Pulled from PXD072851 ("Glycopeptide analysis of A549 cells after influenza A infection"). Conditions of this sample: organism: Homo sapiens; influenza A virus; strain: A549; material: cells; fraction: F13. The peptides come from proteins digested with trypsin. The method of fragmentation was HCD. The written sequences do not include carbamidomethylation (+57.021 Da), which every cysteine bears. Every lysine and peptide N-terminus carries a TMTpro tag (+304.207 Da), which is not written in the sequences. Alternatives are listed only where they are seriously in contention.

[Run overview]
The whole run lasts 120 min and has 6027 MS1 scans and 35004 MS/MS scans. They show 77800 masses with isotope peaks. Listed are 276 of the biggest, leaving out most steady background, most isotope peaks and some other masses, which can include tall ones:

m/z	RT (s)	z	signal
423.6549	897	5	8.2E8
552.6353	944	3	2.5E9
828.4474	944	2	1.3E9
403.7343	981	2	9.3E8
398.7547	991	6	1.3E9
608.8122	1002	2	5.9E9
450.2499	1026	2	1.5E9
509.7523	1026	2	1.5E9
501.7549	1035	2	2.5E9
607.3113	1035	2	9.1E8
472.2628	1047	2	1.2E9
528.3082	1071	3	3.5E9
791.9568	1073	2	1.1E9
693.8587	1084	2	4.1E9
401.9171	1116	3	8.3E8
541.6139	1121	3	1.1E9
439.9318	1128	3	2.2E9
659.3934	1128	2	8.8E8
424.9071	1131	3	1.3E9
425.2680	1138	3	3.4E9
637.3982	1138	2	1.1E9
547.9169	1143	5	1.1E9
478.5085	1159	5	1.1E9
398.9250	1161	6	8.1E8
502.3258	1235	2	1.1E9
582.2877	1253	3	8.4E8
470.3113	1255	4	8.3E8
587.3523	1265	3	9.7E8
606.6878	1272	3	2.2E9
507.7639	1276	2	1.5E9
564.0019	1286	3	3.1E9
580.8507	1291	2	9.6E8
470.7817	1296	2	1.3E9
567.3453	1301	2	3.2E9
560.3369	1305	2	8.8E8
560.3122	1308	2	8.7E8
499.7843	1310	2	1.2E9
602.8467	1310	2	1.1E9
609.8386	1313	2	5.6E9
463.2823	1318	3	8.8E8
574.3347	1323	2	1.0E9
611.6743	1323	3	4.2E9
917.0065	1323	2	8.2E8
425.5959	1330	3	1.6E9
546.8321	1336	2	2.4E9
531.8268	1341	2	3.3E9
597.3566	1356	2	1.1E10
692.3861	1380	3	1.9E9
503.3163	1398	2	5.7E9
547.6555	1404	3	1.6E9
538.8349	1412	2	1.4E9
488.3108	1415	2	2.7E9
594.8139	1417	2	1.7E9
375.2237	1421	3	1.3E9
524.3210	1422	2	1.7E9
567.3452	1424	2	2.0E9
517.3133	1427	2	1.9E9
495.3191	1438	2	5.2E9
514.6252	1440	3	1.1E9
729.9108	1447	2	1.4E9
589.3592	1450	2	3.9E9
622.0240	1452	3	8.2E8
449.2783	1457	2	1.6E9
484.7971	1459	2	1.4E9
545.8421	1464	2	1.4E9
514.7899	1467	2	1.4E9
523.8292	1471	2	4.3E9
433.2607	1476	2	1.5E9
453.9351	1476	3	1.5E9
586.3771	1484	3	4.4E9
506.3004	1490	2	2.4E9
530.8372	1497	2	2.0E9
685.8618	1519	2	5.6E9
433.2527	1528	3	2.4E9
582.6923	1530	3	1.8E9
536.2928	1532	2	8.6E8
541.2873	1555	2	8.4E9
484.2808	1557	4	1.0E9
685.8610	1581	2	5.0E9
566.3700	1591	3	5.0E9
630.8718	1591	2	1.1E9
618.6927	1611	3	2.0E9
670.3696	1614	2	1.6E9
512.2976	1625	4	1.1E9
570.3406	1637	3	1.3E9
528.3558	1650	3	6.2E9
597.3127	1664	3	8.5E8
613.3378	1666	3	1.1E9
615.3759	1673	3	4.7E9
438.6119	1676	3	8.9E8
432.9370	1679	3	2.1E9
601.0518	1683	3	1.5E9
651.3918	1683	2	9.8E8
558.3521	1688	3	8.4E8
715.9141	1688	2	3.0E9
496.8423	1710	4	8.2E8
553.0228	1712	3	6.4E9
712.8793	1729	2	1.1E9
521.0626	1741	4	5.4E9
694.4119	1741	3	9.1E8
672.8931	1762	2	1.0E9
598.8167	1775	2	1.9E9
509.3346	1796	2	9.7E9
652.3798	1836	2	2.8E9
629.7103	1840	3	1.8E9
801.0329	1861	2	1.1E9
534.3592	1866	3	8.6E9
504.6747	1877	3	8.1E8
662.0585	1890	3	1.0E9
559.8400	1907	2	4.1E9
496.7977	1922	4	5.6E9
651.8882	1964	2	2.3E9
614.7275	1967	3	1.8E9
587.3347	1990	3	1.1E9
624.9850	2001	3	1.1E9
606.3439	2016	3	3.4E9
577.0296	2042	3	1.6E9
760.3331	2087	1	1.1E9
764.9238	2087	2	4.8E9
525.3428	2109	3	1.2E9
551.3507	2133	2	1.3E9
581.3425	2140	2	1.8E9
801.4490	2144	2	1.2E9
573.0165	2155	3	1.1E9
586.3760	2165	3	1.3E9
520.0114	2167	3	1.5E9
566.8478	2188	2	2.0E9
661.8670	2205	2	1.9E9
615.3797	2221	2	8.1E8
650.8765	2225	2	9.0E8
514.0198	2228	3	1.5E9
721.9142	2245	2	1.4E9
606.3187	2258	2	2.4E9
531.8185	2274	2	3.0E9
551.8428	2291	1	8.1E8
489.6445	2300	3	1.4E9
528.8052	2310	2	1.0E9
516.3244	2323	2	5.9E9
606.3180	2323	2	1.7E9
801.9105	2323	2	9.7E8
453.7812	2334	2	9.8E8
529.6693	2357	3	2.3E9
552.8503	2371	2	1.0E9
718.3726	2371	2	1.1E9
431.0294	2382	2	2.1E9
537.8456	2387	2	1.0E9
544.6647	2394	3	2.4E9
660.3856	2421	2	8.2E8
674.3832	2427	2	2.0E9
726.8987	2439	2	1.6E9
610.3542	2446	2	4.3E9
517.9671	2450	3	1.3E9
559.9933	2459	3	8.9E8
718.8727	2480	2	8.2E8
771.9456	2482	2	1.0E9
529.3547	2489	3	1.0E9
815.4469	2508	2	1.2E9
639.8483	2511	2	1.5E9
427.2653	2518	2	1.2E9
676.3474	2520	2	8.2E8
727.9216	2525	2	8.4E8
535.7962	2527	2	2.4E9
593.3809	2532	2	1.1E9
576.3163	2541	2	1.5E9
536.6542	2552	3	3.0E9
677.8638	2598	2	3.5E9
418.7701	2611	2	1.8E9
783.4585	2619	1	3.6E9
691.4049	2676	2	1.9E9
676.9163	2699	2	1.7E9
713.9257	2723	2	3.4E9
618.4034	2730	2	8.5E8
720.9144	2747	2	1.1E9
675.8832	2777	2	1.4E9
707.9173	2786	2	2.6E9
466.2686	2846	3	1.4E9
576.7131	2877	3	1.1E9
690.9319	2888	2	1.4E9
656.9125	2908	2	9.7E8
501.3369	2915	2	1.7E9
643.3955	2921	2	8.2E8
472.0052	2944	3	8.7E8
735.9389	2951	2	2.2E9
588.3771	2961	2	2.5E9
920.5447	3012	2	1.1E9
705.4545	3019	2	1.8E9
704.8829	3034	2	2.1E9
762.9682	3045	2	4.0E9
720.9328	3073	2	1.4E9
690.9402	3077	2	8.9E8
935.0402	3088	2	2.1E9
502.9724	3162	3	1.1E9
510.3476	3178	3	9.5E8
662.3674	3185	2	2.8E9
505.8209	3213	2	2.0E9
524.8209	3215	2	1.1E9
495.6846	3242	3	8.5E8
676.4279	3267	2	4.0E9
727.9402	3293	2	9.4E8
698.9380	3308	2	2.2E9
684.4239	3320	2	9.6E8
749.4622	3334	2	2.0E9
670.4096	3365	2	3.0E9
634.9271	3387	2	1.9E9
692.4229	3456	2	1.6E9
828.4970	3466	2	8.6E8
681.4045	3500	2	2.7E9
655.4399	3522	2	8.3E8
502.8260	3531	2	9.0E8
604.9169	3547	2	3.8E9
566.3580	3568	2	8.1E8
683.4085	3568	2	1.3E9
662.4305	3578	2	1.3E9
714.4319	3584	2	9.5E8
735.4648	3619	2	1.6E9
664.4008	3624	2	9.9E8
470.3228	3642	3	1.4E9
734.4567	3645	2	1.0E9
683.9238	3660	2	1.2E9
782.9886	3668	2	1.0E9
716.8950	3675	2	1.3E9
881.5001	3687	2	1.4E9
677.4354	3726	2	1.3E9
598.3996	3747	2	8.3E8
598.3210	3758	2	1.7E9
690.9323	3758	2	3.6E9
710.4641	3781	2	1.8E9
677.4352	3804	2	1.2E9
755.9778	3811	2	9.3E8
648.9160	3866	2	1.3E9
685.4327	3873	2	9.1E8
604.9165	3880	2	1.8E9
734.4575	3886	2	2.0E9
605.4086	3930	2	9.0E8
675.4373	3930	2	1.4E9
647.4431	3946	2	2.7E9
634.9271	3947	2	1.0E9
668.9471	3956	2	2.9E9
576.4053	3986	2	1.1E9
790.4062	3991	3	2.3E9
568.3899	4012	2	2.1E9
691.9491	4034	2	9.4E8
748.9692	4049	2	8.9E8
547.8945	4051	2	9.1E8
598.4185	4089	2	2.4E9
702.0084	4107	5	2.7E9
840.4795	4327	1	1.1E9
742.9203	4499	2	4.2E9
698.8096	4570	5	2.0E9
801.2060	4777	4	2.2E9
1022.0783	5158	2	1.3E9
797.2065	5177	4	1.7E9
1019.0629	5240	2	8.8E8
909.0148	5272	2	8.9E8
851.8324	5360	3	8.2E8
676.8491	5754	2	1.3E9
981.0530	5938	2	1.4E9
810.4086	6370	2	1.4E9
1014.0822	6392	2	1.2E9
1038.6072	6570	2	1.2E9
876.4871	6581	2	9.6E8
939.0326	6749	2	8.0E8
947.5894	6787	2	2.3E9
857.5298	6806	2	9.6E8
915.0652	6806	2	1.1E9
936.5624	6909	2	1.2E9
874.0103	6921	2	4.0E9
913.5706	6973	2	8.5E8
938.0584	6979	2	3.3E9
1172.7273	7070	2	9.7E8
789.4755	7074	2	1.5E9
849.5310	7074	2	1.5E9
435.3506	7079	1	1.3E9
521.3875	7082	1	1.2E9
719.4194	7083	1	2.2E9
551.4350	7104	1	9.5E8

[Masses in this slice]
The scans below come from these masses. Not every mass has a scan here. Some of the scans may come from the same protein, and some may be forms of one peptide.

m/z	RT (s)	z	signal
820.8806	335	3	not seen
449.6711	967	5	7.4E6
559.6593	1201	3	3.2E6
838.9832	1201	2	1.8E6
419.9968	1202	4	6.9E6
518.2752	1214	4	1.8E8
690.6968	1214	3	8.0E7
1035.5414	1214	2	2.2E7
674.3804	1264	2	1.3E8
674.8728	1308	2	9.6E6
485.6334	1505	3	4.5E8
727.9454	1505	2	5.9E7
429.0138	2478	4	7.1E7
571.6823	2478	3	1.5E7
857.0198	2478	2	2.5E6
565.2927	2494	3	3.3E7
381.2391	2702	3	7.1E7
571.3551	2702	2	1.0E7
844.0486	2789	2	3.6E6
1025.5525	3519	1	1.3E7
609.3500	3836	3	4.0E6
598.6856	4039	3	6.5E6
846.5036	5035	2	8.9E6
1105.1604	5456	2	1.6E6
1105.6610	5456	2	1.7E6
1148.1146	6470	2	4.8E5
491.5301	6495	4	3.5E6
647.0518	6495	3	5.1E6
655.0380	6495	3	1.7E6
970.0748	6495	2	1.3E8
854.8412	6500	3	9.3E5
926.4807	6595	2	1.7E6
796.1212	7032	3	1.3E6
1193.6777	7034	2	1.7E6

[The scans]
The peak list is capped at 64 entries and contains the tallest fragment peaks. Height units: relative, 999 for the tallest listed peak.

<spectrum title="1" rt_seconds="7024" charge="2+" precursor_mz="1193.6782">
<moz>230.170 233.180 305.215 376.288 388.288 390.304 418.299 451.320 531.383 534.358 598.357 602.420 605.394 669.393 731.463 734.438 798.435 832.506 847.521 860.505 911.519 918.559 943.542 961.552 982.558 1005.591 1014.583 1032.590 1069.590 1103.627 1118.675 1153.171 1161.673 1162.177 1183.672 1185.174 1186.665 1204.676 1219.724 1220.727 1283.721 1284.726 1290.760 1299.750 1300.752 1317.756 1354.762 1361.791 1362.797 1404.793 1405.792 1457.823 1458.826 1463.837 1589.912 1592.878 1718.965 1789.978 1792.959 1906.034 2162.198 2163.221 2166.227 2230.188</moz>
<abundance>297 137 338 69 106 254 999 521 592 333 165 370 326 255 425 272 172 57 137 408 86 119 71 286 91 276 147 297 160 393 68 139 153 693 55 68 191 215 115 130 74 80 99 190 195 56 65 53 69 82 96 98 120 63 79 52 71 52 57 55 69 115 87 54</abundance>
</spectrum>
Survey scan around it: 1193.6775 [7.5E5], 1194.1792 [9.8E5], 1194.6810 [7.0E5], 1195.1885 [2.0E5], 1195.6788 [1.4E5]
Putative IDs:
#1 LLAEETAATISAIEAM[Oxidation]K - firm, 99%
Source protein: Myosin phosphatase Rho-interacting protein (MPRIP, Q6WCQ1)
Annotation:
418.299  b1
531.383  b2
451.320  y1
731.463  b4
860.505  b5
1103.627  b8
602.420  b3
305.215  whole tag
534.358  y2-CH4SO
605.394  y3-CH4SO
1032.590  b7
961.552  b6
1005.591  y7-CH4SO
734.438  y4-CH4SO
669.393  y3
390.304  a1
1204.676  b9
1300.752  b10-H2O 13C
1186.665  b9-H2O
1299.750  b10-H2O
798.435  y4
598.357  y2
1069.590  y7
1161.673  parent-CH4SO²⁺
1014.583  b7-H2O
847.521  y5-CH4SO
1220.727  y9-CH4SO 13C
1458.826  b12-H2O 13C
918.559  y6-CH4SO
1219.724  y9-CH4SO
1290.760  y10-CH4SO
1457.823  b12-H2O
1405.792  b11 13C
982.558  y6
911.519  y5
1404.793  b11
1284.726  y9 13C
1283.721  y9
943.542  b6-H2O
1362.797  y11-CH4SO 13C
1118.675  y8-CH4SO
1354.762  y10
832.506  a5
1317.756  b10
1361.791  y11-CH4SO

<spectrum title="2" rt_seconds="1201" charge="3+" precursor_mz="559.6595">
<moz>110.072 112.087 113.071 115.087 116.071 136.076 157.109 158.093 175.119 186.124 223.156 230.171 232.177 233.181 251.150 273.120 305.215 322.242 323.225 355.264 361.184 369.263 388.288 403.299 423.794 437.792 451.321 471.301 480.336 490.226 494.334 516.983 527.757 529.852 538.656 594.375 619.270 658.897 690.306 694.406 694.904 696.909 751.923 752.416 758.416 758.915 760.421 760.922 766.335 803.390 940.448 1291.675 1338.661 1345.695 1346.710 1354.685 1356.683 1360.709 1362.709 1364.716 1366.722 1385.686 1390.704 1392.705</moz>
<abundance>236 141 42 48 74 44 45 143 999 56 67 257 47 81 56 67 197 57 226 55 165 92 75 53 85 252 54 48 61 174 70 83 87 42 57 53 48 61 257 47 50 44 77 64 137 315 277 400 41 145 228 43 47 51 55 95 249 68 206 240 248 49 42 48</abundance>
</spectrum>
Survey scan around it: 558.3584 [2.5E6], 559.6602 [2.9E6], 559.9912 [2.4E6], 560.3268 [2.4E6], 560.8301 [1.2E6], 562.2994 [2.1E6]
Putative IDs:
#1 KHIAEEADR - firm, 99%
Source protein: Isoform 2 of Tropomyosin alpha-3 chain (TPM3, P06753-2) (or a close relative)
Annotation:
175.119  y1
690.306  y6
437.792  b2²⁺
110.072  Imm-H
940.448  y8
305.215  whole tag
490.226  y4
361.184  y3
803.390  y7
158.093  y1-NH3
112.087  Imm-R-NH3
369.263  b1²⁺
751.923  b8²⁺
494.334  b3²⁺
273.120  y2-NH3
658.897  b6²⁺
594.375  b5²⁺
619.270  y5
157.109  y1-H2O
529.852  b4²⁺

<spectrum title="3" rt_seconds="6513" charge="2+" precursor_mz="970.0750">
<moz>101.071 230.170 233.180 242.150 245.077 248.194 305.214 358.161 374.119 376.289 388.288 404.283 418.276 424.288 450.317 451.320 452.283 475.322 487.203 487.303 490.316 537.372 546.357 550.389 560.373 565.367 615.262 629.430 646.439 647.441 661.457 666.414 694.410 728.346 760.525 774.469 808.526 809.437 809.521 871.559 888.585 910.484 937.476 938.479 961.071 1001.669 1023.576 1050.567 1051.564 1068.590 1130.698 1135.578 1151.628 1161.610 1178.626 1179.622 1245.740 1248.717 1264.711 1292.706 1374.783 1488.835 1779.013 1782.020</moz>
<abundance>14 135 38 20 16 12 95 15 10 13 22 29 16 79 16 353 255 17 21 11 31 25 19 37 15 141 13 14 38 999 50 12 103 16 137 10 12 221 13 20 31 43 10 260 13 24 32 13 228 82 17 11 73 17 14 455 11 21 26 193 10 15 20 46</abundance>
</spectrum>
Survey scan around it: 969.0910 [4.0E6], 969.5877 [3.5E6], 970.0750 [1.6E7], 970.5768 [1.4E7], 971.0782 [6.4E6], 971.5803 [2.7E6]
Putative IDs:
#1 FIEDELQIPVK - firm, 99%
Source protein: Adenylosuccinate synthetase isozyme 2 (ADSS2, P30520)
Annotation:
647.441  y3
1179.622  b7
451.320  y1
938.479  b5
452.283  b1
1051.564  b6
809.437  b4
1292.706  b8
565.367  b2
760.525  y4
694.410  b3
305.214  whole tag
424.288  a1
1151.628  a7
910.484  a5
550.389  y2
888.585  y5
1264.711  a8
537.372  a2
1001.669  y6
487.203  int. IEDE
871.559  y5-NH3
242.150  int. LQ
1161.610  b7-H2O
245.077  int. ED
1488.835  b10
358.161  int. IED
629.430  y3-H2O
101.071  Imm-Q
961.071  parent-H2O²⁺
666.414  a3
1245.740  y8
1374.783  y9
374.119  int. EDE

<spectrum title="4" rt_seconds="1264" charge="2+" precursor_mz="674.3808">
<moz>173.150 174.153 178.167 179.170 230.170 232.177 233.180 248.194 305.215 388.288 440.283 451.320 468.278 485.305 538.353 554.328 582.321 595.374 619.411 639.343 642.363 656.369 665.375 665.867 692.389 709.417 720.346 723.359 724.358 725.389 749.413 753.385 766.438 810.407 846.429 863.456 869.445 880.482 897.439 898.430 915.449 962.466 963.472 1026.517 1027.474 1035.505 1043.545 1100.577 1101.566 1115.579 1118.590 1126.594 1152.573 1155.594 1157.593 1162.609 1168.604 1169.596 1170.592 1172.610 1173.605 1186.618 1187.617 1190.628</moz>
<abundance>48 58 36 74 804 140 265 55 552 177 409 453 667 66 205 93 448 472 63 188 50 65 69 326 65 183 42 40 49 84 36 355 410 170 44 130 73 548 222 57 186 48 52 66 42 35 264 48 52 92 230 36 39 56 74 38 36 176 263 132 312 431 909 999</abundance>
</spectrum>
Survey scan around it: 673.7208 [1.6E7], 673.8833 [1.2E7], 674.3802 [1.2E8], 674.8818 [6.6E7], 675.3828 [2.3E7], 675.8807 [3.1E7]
Putative IDs:
#1 YNGNGSK - firm, 99%
Source protein: Superkiller complex protein 8 (SKIC8, Q9GZS3)
Annotation:
468.278  b1
305.215  whole tag
880.482  y6
595.374  y3
451.320  y1
582.321  b2
766.438  y5
440.283  a1
753.385  b4
665.867  parent-NH3²⁺
897.439  b6
538.353  y2
639.343  b3
709.417  y4
810.407  b5
863.456  y6-NH3
554.328  a2
725.389  a4
869.445  a6
665.375  parent-H2O²⁺
692.389  y4-NH3
749.413  y5-NH3

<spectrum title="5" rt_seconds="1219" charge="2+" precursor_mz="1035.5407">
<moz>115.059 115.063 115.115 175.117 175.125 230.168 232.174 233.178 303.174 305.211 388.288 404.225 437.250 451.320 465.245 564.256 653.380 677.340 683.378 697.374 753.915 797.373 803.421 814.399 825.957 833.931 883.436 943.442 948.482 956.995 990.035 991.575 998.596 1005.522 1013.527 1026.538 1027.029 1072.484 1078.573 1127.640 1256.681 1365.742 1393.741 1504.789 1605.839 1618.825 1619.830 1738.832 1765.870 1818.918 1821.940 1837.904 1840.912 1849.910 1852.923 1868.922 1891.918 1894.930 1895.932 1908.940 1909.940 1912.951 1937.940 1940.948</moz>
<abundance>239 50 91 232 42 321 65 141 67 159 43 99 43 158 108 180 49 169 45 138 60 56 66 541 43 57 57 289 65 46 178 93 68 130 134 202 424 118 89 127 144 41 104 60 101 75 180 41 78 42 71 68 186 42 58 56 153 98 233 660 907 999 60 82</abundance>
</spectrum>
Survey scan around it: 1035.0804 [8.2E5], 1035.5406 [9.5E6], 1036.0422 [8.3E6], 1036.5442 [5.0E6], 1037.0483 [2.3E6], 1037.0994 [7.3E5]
Putative IDs:
#1 CTKEEHLCTQR - firm, 99%
Source protein: Isoform 2 of Tropomyosin alpha-3 chain (TPM3, P06753-2)
Annotation:
814.399  y6
1027.029  parent-NH3²⁺
943.442  y7
175.117  y1
1026.538  parent-H2O²⁺
564.256  y4
677.340  y5
1256.681  b5
697.374  b6²⁺
1127.640  b4
1072.484  y8
465.245  b1
1393.741  b6
1605.839  y10
404.225  y3
998.596  b3
303.174  y2
803.421  y10²⁺
948.482  b10²⁺
753.915  b7²⁺
1504.789  y9
833.931  b8²⁺
797.373  y6-NH3
437.250  a1
1365.742  a6

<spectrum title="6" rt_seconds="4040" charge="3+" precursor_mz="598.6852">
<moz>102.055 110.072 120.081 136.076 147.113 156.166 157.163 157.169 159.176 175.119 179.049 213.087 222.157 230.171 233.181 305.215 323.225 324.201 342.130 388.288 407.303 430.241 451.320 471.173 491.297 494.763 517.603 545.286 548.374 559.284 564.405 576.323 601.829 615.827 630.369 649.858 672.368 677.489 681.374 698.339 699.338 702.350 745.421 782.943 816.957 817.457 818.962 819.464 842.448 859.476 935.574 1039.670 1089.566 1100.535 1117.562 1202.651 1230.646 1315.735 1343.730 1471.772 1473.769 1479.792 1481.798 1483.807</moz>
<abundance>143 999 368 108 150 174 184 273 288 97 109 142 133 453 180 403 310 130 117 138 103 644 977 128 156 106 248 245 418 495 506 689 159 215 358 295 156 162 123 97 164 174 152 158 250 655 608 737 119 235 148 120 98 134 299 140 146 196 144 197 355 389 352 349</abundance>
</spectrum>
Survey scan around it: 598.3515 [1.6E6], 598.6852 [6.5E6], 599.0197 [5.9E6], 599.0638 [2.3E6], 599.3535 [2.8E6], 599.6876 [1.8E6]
Putative IDs:
#1 WRPDEEILK - firm, 99%
Source protein: RNA-binding protein RO60 (RO60, P10155)
Annotation:
451.320  y1
430.241  b4²⁺
564.405  y2
559.284  b6²⁺
305.215  whole tag
630.369  b2-NH3
1117.562  b6
859.476  b4
615.827  b7²⁺
1315.735  a8
677.489  y3
491.297  b1
672.368  b8²⁺
935.574  y5
1230.646  b7
1343.730  b8
102.055  Imm-E
1202.651  a7
1100.535  b6-NH3
324.201  b2²⁺
471.173  int. PDEE
842.448  b4-NH3
342.130  int. PDE
494.763  b5²⁺
1089.566  a6

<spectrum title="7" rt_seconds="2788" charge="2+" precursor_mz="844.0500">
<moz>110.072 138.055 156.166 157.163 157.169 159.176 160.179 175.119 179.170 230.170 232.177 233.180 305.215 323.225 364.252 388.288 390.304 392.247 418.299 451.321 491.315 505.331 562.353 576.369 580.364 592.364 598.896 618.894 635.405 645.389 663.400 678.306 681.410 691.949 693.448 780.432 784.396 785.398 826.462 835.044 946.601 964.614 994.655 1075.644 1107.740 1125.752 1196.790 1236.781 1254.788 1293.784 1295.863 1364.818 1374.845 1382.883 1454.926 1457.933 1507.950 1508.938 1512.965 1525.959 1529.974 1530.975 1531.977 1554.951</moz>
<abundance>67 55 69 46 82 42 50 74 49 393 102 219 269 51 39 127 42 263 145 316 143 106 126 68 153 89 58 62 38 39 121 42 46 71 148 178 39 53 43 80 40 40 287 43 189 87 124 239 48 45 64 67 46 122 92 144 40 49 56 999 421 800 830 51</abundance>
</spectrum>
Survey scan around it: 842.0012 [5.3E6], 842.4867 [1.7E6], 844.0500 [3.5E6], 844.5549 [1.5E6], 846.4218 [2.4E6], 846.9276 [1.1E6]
Putative IDs:
#1 SVAKLEK - firm, 99%
Source protein: Isoform 2 of Tropomyosin alpha-3 chain (TPM3, P06753-2) (or a close relative)
Annotation:
451.321  y1
994.655  b4
305.215  whole tag
392.247  b1
1236.781  b6
1107.740  b5
580.364  y2
693.448  y3
491.315  b2
562.353  b3
1196.790  y5
1125.752  y4
835.044  parent-H2O²⁺
1295.863  y6
618.894  b6²⁺
598.896  y5²⁺
364.252  a1

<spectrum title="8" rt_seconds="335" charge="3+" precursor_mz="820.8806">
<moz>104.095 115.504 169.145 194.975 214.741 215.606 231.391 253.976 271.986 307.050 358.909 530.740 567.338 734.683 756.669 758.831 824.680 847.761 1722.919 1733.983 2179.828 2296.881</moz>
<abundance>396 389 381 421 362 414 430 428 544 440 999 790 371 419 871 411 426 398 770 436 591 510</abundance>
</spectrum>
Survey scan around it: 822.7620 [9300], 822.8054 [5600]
Putative IDs: none found

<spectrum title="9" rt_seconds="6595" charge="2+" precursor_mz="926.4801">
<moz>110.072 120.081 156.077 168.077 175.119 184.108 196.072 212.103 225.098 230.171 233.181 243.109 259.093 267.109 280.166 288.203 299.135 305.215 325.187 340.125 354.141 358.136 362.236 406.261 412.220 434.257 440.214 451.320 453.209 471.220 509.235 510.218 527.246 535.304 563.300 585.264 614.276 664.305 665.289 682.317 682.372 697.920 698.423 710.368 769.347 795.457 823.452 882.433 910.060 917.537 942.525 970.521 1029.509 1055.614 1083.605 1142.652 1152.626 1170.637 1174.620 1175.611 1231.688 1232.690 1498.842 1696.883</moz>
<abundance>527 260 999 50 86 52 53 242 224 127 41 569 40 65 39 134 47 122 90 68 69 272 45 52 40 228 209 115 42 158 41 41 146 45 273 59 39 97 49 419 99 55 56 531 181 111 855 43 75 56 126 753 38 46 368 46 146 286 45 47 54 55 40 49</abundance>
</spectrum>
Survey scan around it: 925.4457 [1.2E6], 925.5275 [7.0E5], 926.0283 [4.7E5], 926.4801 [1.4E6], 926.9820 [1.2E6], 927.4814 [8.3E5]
Putative IDs:
#1 EEFLFLSPNLDSH - firm, 99%
Source protein: Uncharacterized protein C3orf38 (C3orf38, Q5JPI3)
Annotation:
156.077  y1
823.452  b4
970.521  b5
243.109  y2
710.368  b3
110.072  Imm-H
682.317  y6
1083.605  b6
1170.637  b7
563.300  b2
358.136  y3
120.081  Imm-F
212.103  int. PN
434.257  b1
225.098  y2-H2O
440.214  int. PNLD
769.347  y7
471.220  y4
527.246  int. PNLDS
1152.626  b7-H2O
942.525  a5
305.215  whole tag
795.457  a4
682.372  a3
664.305  y6-H2O
325.187  int. PNL
340.125  y3-H2O
585.264  y5
184.108  int. PN-CO
406.261  a1
665.289  y6-NH3
1696.883  b12
299.135  int. SPN
1055.614  a6
535.304  a2
882.433  y8
453.209  y4-H2O
412.220  int. LSPN
1029.509  y9

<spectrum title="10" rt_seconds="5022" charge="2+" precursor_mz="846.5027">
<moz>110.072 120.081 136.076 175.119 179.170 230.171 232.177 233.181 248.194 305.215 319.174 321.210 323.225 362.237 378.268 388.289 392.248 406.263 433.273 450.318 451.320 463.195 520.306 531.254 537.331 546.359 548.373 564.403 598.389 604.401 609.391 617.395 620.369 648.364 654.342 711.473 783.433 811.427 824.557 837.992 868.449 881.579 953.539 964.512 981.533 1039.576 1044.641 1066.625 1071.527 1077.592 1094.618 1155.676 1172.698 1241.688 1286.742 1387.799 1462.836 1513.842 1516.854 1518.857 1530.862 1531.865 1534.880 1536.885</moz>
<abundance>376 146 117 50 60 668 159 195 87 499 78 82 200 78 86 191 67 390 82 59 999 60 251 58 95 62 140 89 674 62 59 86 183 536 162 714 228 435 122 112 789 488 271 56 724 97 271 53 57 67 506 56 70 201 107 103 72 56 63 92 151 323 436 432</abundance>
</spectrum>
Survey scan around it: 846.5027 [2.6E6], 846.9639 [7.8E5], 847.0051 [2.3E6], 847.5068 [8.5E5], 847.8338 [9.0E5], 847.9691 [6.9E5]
Putative IDs:
#1 TNQYGILFK - firm, 99%
Source protein: Superkiller complex protein 8 (SKIC8, Q9GZS3)
Annotation:
451.320  y1
868.449  b5
981.533  b6
711.473  y3
598.389  y2
648.364  b3
1094.618  b7
305.215  whole tag
881.579  y5
811.427  b4
406.263  b1
953.539  a6
1044.641  y6
520.306  b2
783.433  a4
1241.688  b8
620.369  a3
120.081  Imm-F
824.557  y4
136.076  Imm-Y
837.992  parent-NH3²⁺
1286.742  y8
378.268  a1
1172.698  y7
1077.592  b7-NH3
463.195  int. NQYG
964.512  b6-NH3
1155.676  y7-NH3
1066.625  a7

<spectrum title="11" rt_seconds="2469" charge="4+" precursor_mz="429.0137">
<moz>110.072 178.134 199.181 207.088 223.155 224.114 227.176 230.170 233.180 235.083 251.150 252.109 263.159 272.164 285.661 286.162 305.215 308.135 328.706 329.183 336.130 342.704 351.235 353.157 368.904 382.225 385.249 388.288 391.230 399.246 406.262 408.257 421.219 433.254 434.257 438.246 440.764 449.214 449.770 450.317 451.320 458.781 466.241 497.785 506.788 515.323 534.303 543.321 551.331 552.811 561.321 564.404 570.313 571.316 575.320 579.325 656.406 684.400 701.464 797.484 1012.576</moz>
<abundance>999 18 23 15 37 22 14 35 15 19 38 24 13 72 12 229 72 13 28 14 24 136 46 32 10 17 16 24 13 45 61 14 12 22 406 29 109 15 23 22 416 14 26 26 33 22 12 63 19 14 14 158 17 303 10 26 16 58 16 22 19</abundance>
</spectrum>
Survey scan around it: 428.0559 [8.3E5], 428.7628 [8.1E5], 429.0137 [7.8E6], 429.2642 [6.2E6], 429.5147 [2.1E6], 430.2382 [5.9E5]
Putative IDs:
#1 EHLLTNHLK - firm, 99%
Source protein: RNA-binding protein RO60 (RO60, P10155)
Annotation:
110.072  Imm-H
451.320  y1
434.257  b1
571.316  b2
286.162  b2²⁺
564.404  y2
342.704  b3²⁺
440.764  b5-H2O²⁺
305.215  whole tag
543.321  a2
406.262  a1
684.400  b3
351.235  y3²⁺
399.246  b4²⁺
251.150  int. HL
223.155  int. HL-CO
506.788  b6²⁺
353.157  int. TNH
466.241  int. LTNH
497.785  b6-H2O²⁺
252.109  int. NH
449.770  b5²⁺
199.181  int. LL-CO
515.323  y6²⁺
797.484  b4
224.114  int. NH-CO
1012.576  b6
701.464  y3
656.406  a3
227.176  int. LL
408.257  y4²⁺
458.781  y5²⁺
329.183  int. LTN
575.320  b7²⁺

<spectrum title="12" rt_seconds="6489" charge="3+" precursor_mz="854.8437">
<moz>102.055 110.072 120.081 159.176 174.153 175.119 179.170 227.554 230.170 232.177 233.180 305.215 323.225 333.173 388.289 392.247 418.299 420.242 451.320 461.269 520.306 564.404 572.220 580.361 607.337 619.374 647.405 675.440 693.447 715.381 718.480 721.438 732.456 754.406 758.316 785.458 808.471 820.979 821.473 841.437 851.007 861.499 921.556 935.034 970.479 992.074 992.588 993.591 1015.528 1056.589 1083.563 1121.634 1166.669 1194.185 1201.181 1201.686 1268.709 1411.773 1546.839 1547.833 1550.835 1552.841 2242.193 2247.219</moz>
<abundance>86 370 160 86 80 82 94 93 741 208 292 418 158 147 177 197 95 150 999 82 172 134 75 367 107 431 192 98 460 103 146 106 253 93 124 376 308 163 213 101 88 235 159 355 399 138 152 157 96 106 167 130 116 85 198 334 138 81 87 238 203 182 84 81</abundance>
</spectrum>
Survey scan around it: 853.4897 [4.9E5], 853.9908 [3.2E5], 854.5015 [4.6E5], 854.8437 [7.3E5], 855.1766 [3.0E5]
Putative IDs:
#1 SQVIEKFEALDIEK isolated at M+1 - firm, 99%
Source protein: Myosin phosphatase Rho-interacting protein (MPRIP, Q6WCQ1)
Annotation:
451.320  y1
693.447  y3
619.374  b3
305.215  whole tag
785.458  b8²⁺
580.361  y2
935.034  b11²⁺
808.471  y4
732.456  b4
861.499  b5
821.473  b9²⁺ 13C
392.247  b1
647.405  b6²⁺
520.306  b2
820.979  b9²⁺
120.081  Imm-F
921.556  y5
993.591  y6 13C
992.588  y6
1268.709  y8
1121.634  y7
675.440  y3-H2O
851.007  y9²⁺
102.055  Imm-E

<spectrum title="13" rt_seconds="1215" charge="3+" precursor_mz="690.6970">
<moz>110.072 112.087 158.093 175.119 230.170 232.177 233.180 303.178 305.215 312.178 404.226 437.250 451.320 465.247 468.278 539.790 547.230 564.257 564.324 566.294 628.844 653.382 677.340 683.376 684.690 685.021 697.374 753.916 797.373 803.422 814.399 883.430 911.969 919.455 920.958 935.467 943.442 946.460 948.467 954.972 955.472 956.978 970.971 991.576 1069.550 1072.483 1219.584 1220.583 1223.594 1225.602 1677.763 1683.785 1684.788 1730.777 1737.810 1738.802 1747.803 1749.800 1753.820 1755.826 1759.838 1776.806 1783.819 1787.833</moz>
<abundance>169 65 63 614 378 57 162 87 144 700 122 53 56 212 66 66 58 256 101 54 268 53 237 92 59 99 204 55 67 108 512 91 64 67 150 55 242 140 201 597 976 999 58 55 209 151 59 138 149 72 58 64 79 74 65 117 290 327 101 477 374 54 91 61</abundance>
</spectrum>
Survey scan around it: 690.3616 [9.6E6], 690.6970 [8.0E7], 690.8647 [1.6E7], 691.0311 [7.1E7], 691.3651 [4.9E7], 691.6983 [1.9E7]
The same neutral mass as scan 5, at another charge and at about the same time. Recurring here: scan 5's y2, y3, y4, y5, y6, y7, y8 and y10²⁺.
Putative IDs:
#1 CTKEEHLCTQR - firm, 99%
Source protein: Isoform 2 of Tropomyosin alpha-3 chain (TPM3, P06753-2)
Annotation:
175.119  y1
814.399  y6
628.844  b5²⁺
564.257  y4
943.442  y7
677.340  y5
465.247  b1
697.374  b6²⁺
110.072  Imm-H
1072.483  y8
305.215  whole tag
404.226  y3
803.422  y10²⁺
564.324  b4²⁺
685.021  parent-NH3³⁺
303.178  y2
797.373  y6-NH3
112.087  Imm-R-NH3
158.093  y1-NH3
684.690  parent-H2O³⁺
547.230  y4-NH3
753.916  b7²⁺
566.294  b2
437.250  a1

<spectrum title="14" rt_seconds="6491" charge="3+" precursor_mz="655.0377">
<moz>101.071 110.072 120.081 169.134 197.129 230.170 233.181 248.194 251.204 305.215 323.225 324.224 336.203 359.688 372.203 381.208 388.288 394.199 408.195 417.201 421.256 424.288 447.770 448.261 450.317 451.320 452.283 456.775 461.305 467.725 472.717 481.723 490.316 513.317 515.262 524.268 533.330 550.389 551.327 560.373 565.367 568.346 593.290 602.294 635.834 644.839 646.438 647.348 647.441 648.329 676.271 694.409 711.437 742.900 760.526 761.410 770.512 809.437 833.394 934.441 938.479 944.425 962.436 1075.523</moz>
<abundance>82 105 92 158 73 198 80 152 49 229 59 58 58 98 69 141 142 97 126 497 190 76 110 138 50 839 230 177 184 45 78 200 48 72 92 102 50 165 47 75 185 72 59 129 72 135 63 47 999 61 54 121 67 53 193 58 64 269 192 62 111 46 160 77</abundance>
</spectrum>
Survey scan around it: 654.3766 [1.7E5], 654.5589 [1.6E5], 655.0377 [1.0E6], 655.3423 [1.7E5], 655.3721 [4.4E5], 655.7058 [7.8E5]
Putative IDs: no reliable match

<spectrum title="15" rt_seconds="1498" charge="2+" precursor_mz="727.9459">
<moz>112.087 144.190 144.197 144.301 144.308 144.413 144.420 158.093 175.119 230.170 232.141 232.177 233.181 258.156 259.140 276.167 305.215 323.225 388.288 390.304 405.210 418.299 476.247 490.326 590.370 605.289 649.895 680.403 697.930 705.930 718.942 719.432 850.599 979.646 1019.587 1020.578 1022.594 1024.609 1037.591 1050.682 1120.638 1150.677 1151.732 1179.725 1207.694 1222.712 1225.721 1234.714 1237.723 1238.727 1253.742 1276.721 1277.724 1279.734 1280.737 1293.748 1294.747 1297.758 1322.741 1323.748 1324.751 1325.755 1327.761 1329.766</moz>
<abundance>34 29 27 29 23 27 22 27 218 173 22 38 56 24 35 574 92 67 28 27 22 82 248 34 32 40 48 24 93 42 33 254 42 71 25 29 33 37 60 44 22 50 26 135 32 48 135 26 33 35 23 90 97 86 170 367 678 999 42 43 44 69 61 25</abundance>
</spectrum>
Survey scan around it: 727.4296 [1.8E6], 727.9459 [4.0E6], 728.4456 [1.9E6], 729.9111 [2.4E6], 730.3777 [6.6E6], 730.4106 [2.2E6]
Putative IDs:
#1 LKEAETR - firm, 99%
Source protein: Isoform 2 of Tropomyosin alpha-3 chain (TPM3, P06753-2) (or a close relative)
Annotation:
276.167  y2
719.432  parent-NH3²⁺
476.247  y4
175.119  y1
1179.725  b5
305.215  whole tag
418.299  b1
979.646  b3
1037.591  y6
1050.682  b4
850.599  b2
605.289  y5
259.140  y2-NH3
112.087  Imm-R-NH3
718.942  parent-H2O²⁺
590.370  b5²⁺
158.093  y1-NH3
390.304  a1
1151.732  a5
1019.587  y6-H2O
258.156  y2-H2O
405.210  y3

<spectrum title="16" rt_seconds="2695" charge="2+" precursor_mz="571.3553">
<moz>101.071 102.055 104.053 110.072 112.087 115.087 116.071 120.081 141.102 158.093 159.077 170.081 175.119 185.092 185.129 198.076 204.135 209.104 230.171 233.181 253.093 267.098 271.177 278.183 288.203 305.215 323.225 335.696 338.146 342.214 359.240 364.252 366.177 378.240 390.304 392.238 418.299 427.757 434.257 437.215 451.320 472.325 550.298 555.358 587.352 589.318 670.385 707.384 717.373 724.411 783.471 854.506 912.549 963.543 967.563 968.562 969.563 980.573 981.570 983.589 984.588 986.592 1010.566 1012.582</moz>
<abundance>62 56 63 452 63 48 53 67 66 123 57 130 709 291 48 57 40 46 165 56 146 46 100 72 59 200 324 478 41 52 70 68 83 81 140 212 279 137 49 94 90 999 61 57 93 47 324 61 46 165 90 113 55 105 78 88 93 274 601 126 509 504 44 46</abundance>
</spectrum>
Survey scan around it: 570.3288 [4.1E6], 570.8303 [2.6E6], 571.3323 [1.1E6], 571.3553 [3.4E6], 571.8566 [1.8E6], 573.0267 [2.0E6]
Putative IDs:
#1 IHDLALR - firm, 99%
Source protein: Putative RNA-binding protein Luc7-like 1 (LUC7L, Q9NQ29)
Annotation:
472.325  y4
175.119  y1
110.072  Imm-H
670.385  b3
418.299  b1
392.238  b4²⁺
305.215  whole tag
724.411  y6
253.093  int. HD
390.304  a1
427.757  b5²⁺
158.093  y1-NH3
854.506  b5
271.177  y2-NH3
437.215  int. HDLA
587.352  y5
783.471  b4
366.177  int. HDL
359.240  y3
112.087  Imm-R-NH3
707.384  y6-NH3
288.203  y2
555.358  b2
342.214  y3-NH3
185.129  int. LA

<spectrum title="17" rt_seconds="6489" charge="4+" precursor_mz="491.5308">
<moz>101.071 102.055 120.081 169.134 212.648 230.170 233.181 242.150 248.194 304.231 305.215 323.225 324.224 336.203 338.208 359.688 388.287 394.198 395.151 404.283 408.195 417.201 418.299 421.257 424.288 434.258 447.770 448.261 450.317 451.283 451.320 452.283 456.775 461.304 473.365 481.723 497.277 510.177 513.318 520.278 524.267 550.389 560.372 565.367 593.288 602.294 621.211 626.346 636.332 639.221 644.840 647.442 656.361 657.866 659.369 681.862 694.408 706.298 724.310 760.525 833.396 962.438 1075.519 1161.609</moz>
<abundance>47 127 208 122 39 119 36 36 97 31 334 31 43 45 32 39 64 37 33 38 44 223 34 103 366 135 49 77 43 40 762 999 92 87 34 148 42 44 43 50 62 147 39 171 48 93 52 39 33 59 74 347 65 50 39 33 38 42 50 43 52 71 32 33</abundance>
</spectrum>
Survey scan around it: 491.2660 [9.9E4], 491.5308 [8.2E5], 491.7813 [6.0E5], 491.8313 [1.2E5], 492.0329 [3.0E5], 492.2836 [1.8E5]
Against scan 3, this peptide measures about 23.96 Da heavier. Recurring here: that scan's b1, b2, b3, y1, y2, y3 and y4. Shifted by that mass: scan 3's b4 to 833.396, b5 to 962.438, b6 to 1075.519.
Putative IDs:
#1 FIEDELQIPVK with an aluminium ion in place of three protons (+23.958 Da) (unlocalised) - good, 90%
Source protein: Adenylosuccinate synthetase isozyme 2 (ADSS2, P30520)
Annotation:
452.283  b1
451.320  y1
424.288  a1
647.442  y3
305.215  whole tag
120.081  Imm-F
565.367  b2
550.389  y2
102.055  Imm-E
962.438  b5
833.396  b4
101.071  Imm-Q
510.177  int. D[Cation:Al]ELQ
324.224  y3²⁺
760.525  y4
626.346  y8-H2O²⁺
694.408  b3
242.150  int. LQ
1075.519  b6

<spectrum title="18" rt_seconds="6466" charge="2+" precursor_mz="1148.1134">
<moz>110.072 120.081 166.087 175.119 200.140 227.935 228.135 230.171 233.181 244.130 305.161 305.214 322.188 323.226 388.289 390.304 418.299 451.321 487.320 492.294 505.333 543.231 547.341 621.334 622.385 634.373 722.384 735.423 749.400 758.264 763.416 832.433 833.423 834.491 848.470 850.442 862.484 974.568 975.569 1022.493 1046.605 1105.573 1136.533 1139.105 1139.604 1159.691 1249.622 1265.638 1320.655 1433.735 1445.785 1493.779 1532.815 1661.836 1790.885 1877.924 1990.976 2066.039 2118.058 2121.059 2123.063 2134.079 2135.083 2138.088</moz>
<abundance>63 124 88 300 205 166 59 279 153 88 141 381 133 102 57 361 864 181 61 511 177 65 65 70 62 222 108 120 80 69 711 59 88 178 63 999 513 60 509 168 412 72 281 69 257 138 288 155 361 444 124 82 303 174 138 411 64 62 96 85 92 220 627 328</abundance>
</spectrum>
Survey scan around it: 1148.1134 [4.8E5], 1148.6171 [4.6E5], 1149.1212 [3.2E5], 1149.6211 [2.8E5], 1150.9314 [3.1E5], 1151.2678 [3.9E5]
Putative IDs:
#1 LSEEVLALNGDQTEGIFR - firm, 99%
Source protein: Rho GTPase-activating protein 39 (ARHGAP39, Q9C0H5)
Annotation:
850.442  y7
418.299  b1
763.416  b4
862.484  b5
492.294  y4
975.569  b6
1433.735  y13
1046.605  b7
1877.924  y17
305.214  whole tag
390.304  a1
1320.655  y12
1532.815  y14
175.119  y1
1249.622  y11
1136.533  y10
1139.604  parent-NH3²⁺
634.373  b3
200.140  int. LN-CO
834.491  a5
505.333  b2
1661.836  y15
1022.493  y9
305.161  y2-NH3
1790.885  y16
1159.691  b8
322.188  y2
1445.785  b11
120.081  Imm-F
735.423  a4
722.384  y6
833.423  y7-NH3
621.334  y5
1139.105  parent-H2O²⁺
487.320  b2-H2O
832.433  y7-H2O
228.135  int. LN

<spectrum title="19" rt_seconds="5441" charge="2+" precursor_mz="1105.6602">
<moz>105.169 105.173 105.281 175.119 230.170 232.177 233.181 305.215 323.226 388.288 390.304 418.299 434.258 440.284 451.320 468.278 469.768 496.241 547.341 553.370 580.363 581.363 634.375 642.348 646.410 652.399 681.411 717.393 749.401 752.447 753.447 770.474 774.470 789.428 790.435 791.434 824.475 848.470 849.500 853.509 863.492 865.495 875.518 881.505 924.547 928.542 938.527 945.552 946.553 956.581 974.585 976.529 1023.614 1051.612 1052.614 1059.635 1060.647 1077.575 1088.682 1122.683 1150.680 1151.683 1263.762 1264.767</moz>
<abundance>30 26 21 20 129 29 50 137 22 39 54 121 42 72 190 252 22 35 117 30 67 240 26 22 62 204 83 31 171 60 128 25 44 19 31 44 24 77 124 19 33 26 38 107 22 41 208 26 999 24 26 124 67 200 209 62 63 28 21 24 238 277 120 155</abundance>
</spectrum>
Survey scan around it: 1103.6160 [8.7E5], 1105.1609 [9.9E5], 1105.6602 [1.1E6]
Putative IDs:
#1 YLATQGIVIPPATEK isolated at M+1 - firm, 99%
Source protein: Uncharacterized protein C3orf38 (C3orf38, Q5JPI3)
Annotation:
946.553  y6
1151.683  b8 13C
468.278  b1
581.363  b2
1150.680  b8
1052.614  b7 13C
938.527  b6
652.399  b3
1051.612  b7
451.320  y1
1264.767  b9 13C
305.215  whole tag
753.447  b4
849.500  y5
1263.762  b9
881.505  b5
681.411  y3
440.284  a1
1023.614  a7
580.363  y2
1060.647  y7 13C
1059.635  y7
752.447  y4
928.542  y6-H2O
496.241  int. PPATE
863.492  b5-H2O
553.370  a2
1122.683  a8
853.509  a5

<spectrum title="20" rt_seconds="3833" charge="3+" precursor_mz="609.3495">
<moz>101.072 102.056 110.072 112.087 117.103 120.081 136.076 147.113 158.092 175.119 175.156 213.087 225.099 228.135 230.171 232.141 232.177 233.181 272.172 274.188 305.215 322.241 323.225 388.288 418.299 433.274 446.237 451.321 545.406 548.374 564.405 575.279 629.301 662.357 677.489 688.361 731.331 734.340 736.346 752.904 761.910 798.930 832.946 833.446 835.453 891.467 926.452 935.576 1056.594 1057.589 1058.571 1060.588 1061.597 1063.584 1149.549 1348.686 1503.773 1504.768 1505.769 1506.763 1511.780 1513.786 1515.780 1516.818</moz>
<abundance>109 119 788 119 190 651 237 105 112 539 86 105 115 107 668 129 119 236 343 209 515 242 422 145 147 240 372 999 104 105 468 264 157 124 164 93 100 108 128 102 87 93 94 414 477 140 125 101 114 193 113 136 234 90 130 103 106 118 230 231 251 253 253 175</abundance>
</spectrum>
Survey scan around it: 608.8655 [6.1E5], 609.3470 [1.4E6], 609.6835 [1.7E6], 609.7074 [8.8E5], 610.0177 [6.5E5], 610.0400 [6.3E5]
Compared with scan 6, this peptide measures about 31.99 Da heavier. The peaks in common include scan 6's y1, y2, y3 and y5. Shifted by that mass, divided by the ion's charge: that scan's b4 to 891.467, b4²⁺ to 446.237, b6 to 1149.549, b6²⁺ to 575.279, b8²⁺ to 688.361.
Putative IDs:
#1 W[Dioxidation]RPDEEILK - good, 90%
Source protein: RNA-binding protein RO60 (RO60, P10155)
Annotation:
451.321  y1
305.215  whole tag
564.405  y2
446.237  b4²⁺
575.279  b6²⁺
677.489  y3
891.467  b4
1149.549  b6
662.357  b2-NH3
102.056  Imm-E
112.087  Imm-R-NH3
935.576  y5
688.361  b8²⁺

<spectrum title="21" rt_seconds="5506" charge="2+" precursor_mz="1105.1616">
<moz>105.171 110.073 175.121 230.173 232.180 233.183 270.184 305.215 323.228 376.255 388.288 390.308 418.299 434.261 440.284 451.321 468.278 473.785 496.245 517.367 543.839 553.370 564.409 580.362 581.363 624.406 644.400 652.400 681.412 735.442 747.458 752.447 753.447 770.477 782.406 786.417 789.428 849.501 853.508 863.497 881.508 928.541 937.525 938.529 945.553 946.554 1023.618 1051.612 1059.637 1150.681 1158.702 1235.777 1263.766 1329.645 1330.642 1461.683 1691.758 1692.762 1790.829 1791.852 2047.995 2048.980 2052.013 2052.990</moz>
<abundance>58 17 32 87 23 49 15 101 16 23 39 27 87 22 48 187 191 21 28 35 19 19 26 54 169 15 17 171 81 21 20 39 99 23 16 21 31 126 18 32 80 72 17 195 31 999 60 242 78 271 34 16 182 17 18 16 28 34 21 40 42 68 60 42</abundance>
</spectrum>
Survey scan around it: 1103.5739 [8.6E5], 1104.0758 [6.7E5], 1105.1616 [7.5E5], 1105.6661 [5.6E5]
Putative IDs:
#1 YLATQGIVIPPATEK - firm, 99%
Source protein: Uncharacterized protein C3orf38 (C3orf38, Q5JPI3)
Annotation:
946.554  y6
1150.681  b8
1051.612  b7
938.529  b6
468.278  b1
451.321  y1
1263.766  b9
652.400  b3
581.363  b2
849.501  y5
305.215  whole tag
753.447  b4
681.412  y3
881.508  b5
1059.637  y7
928.541  y6-H2O
1023.618  a7
580.362  y2
440.284  a1
752.447  y4
1158.702  y8
863.497  b5-H2O
496.245  int. PPATE
735.442  b4-H2O
553.370  a2
853.508  a5
1235.777  a9
270.184  int. GIV
624.406  a3

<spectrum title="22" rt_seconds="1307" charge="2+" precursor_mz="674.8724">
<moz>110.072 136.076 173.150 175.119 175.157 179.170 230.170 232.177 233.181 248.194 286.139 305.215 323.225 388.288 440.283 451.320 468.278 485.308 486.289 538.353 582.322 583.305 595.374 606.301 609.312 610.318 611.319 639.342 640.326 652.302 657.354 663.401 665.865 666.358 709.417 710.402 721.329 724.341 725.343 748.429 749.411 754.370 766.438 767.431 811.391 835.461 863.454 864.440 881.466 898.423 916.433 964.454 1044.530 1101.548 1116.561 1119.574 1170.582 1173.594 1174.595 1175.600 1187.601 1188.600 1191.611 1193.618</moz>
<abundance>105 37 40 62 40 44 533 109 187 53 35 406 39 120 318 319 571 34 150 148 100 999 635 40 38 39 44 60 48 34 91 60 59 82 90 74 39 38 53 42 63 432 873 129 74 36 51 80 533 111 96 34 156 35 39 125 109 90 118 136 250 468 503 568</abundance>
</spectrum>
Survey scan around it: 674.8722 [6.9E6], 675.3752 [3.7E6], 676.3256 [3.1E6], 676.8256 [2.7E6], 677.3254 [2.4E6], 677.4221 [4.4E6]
Relative to scan 4, this peptide measures about 0.98 Da heavier. Shared peaks include scan 4's b1, y1, y2, y3, y4 and y5. Shifted by that mass: scan 4's b2 to 583.305, b3 to 640.326, b4 to 754.370, b5 to 811.391, b6 to 898.423.
Putative IDs:
#1 YN[Deamidated]GNGSK - good, 90%
#2 YNGN[Deamidated]GSK - speculative, 10%
Source protein: Superkiller complex protein 8 (SKIC8, Q9GZS3)
Annotation, taking the likeliest candidate:
583.305  b2
766.438  y5
595.374  y3
468.278  b1
881.466  y6
754.370  b4
305.215  whole tag
451.320  y1
440.283  a1
538.353  y2
898.423  b6
709.417  y4
666.358  parent-NH3²⁺
864.440  y6-NH3
811.391  b5
749.411  y5-NH3
665.865  parent-H2O²⁺
863.454  y6-H2O
640.326  b3
748.429  y5-H2O
136.076  Imm-Y

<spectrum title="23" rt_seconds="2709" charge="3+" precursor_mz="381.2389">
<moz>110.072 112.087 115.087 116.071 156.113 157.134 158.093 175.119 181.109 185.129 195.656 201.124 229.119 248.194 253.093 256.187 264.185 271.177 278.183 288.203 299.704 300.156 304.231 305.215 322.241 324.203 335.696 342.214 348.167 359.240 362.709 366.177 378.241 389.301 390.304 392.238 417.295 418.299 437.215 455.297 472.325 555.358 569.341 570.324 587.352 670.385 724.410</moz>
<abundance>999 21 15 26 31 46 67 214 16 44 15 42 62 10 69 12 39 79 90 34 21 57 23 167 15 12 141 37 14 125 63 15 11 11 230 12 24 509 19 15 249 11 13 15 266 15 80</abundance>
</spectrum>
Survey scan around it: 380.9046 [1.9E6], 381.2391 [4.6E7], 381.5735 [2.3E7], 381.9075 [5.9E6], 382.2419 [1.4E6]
The same neutral mass as scan 16, at another charge and at about the same time. Shared peaks include scan 16's b3, b4²⁺, y1, y2, y3, y4, y5 and y6.
Putative IDs:
#1 IHDLALR - firm, 99%
Source protein: Putative RNA-binding protein Luc7-like 1 (LUC7L, Q9NQ29)
Annotation:
110.072  Imm-H
418.299  b1
587.352  y5
472.325  y4
390.304  a1
175.119  y1
305.215  whole tag
335.696  b3²⁺
359.240  y3
278.183  b2²⁺
724.410  y6
271.177  y2-NH3
253.093  int. HD
158.093  y1-NH3
362.709  y6²⁺
229.119  int. DL
300.156  int. DLA
157.134  int. LA-CO
185.129  int. LA
201.124  int. DL-CO
342.214  y3-NH3
288.203  y2
112.087  Imm-R-NH3
437.215  int. HDLA
366.177  int. HDL
455.297  y4-NH3
570.324  y5-NH3
670.385  b3
569.341  y5-H2O
392.238  b4²⁺
555.358  b2

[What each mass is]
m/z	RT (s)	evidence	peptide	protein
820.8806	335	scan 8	unknown	-
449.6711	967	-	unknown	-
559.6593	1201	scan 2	KHIAEEADR	TPM3 (or a close relative)
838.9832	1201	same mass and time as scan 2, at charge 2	KHIAEEADR	TPM3 (or a close relative)
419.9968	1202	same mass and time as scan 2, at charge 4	KHIAEEADR	TPM3 (or a close relative)
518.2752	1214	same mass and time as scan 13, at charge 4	CTKEEHLCTQR	TPM3
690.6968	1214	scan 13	CTKEEHLCTQR	TPM3
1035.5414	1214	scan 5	CTKEEHLCTQR	TPM3
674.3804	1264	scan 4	YNGNGSK	SKIC8
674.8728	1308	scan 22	YN[Deamidated]GNGSK (site uncertain)	SKIC8
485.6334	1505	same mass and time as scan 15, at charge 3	LKEAETR	TPM3 (or a close relative)
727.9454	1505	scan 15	LKEAETR	TPM3 (or a close relative)
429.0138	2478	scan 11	EHLLTNHLK	RO60
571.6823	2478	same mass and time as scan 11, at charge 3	EHLLTNHLK	RO60
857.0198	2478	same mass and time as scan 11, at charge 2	EHLLTNHLK	RO60
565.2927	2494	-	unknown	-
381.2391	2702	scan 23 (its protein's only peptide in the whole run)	IHDLALR	LUC7L (rests on one peptide)
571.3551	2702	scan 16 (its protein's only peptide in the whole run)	IHDLALR	LUC7L (rests on one peptide)
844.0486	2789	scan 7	SVAKLEK	TPM3 (or a close relative)
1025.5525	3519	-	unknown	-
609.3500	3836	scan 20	W[Dioxidation]RPDEEILK	RO60
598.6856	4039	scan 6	WRPDEEILK	RO60
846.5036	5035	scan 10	TNQYGILFK	SKIC8
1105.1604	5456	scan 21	YLATQGIVIPPATEK	C3orf38
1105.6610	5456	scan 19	YLATQGIVIPPATEK isolated at M+1	C3orf38
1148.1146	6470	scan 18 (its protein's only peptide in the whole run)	LSEEVLALNGDQTEGIFR	ARHGAP39 (rests on one peptide)
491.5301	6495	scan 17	FIEDELQIPVK and an aluminium ion in place of three protons (+23.958 Da), position not fixed by the fragments	ADSS2
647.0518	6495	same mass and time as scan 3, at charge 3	FIEDELQIPVK	ADSS2
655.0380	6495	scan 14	unknown	-
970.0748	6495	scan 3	FIEDELQIPVK	ADSS2
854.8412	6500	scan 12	SQVIEKFEALDIEK isolated at M+1	MPRIP
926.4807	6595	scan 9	EEFLFLSPNLDSH	C3orf38
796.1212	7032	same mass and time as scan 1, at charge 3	LLAEETAATISAIEAM[Oxidation]K	MPRIP
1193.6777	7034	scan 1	LLAEETAATISAIEAM[Oxidation]K	MPRIP

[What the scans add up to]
- Scans 1 and 12: 2 peptides of Myosin phosphatase Rho-interacting protein (MPRIP, Q6WCQ1). These scans cover residues 301-314 and 760-776 of its 1025 residues.
- Scans 2, 5, 7, 13 and 15: 4 peptides of Isoform 2 of Tropomyosin alpha-3 chain (TPM3, P06753-2). These scans cover residues 116-124, 196-202, 209-215 and 226-236 of its 248 residues. 3 of the peptides could also come from a close relative.
- Scans 4, 10 and 22: 2 peptides of Superkiller complex protein 8 (SKIC8, Q9GZS3). These scans cover residues 2-10 and 282-288 of its 305 residues.
- Scans 6, 11 and 20: 2 peptides of RNA-binding protein RO60 (RO60, P10155). These scans cover residues 256-264 and 343-351 of its 538 residues.
- Scans 9, 19 and 21: 2 peptides of Uncharacterized protein C3orf38 (C3orf38, Q5JPI3). These scans cover residues 74-88 and 208-220 of its 329 residues.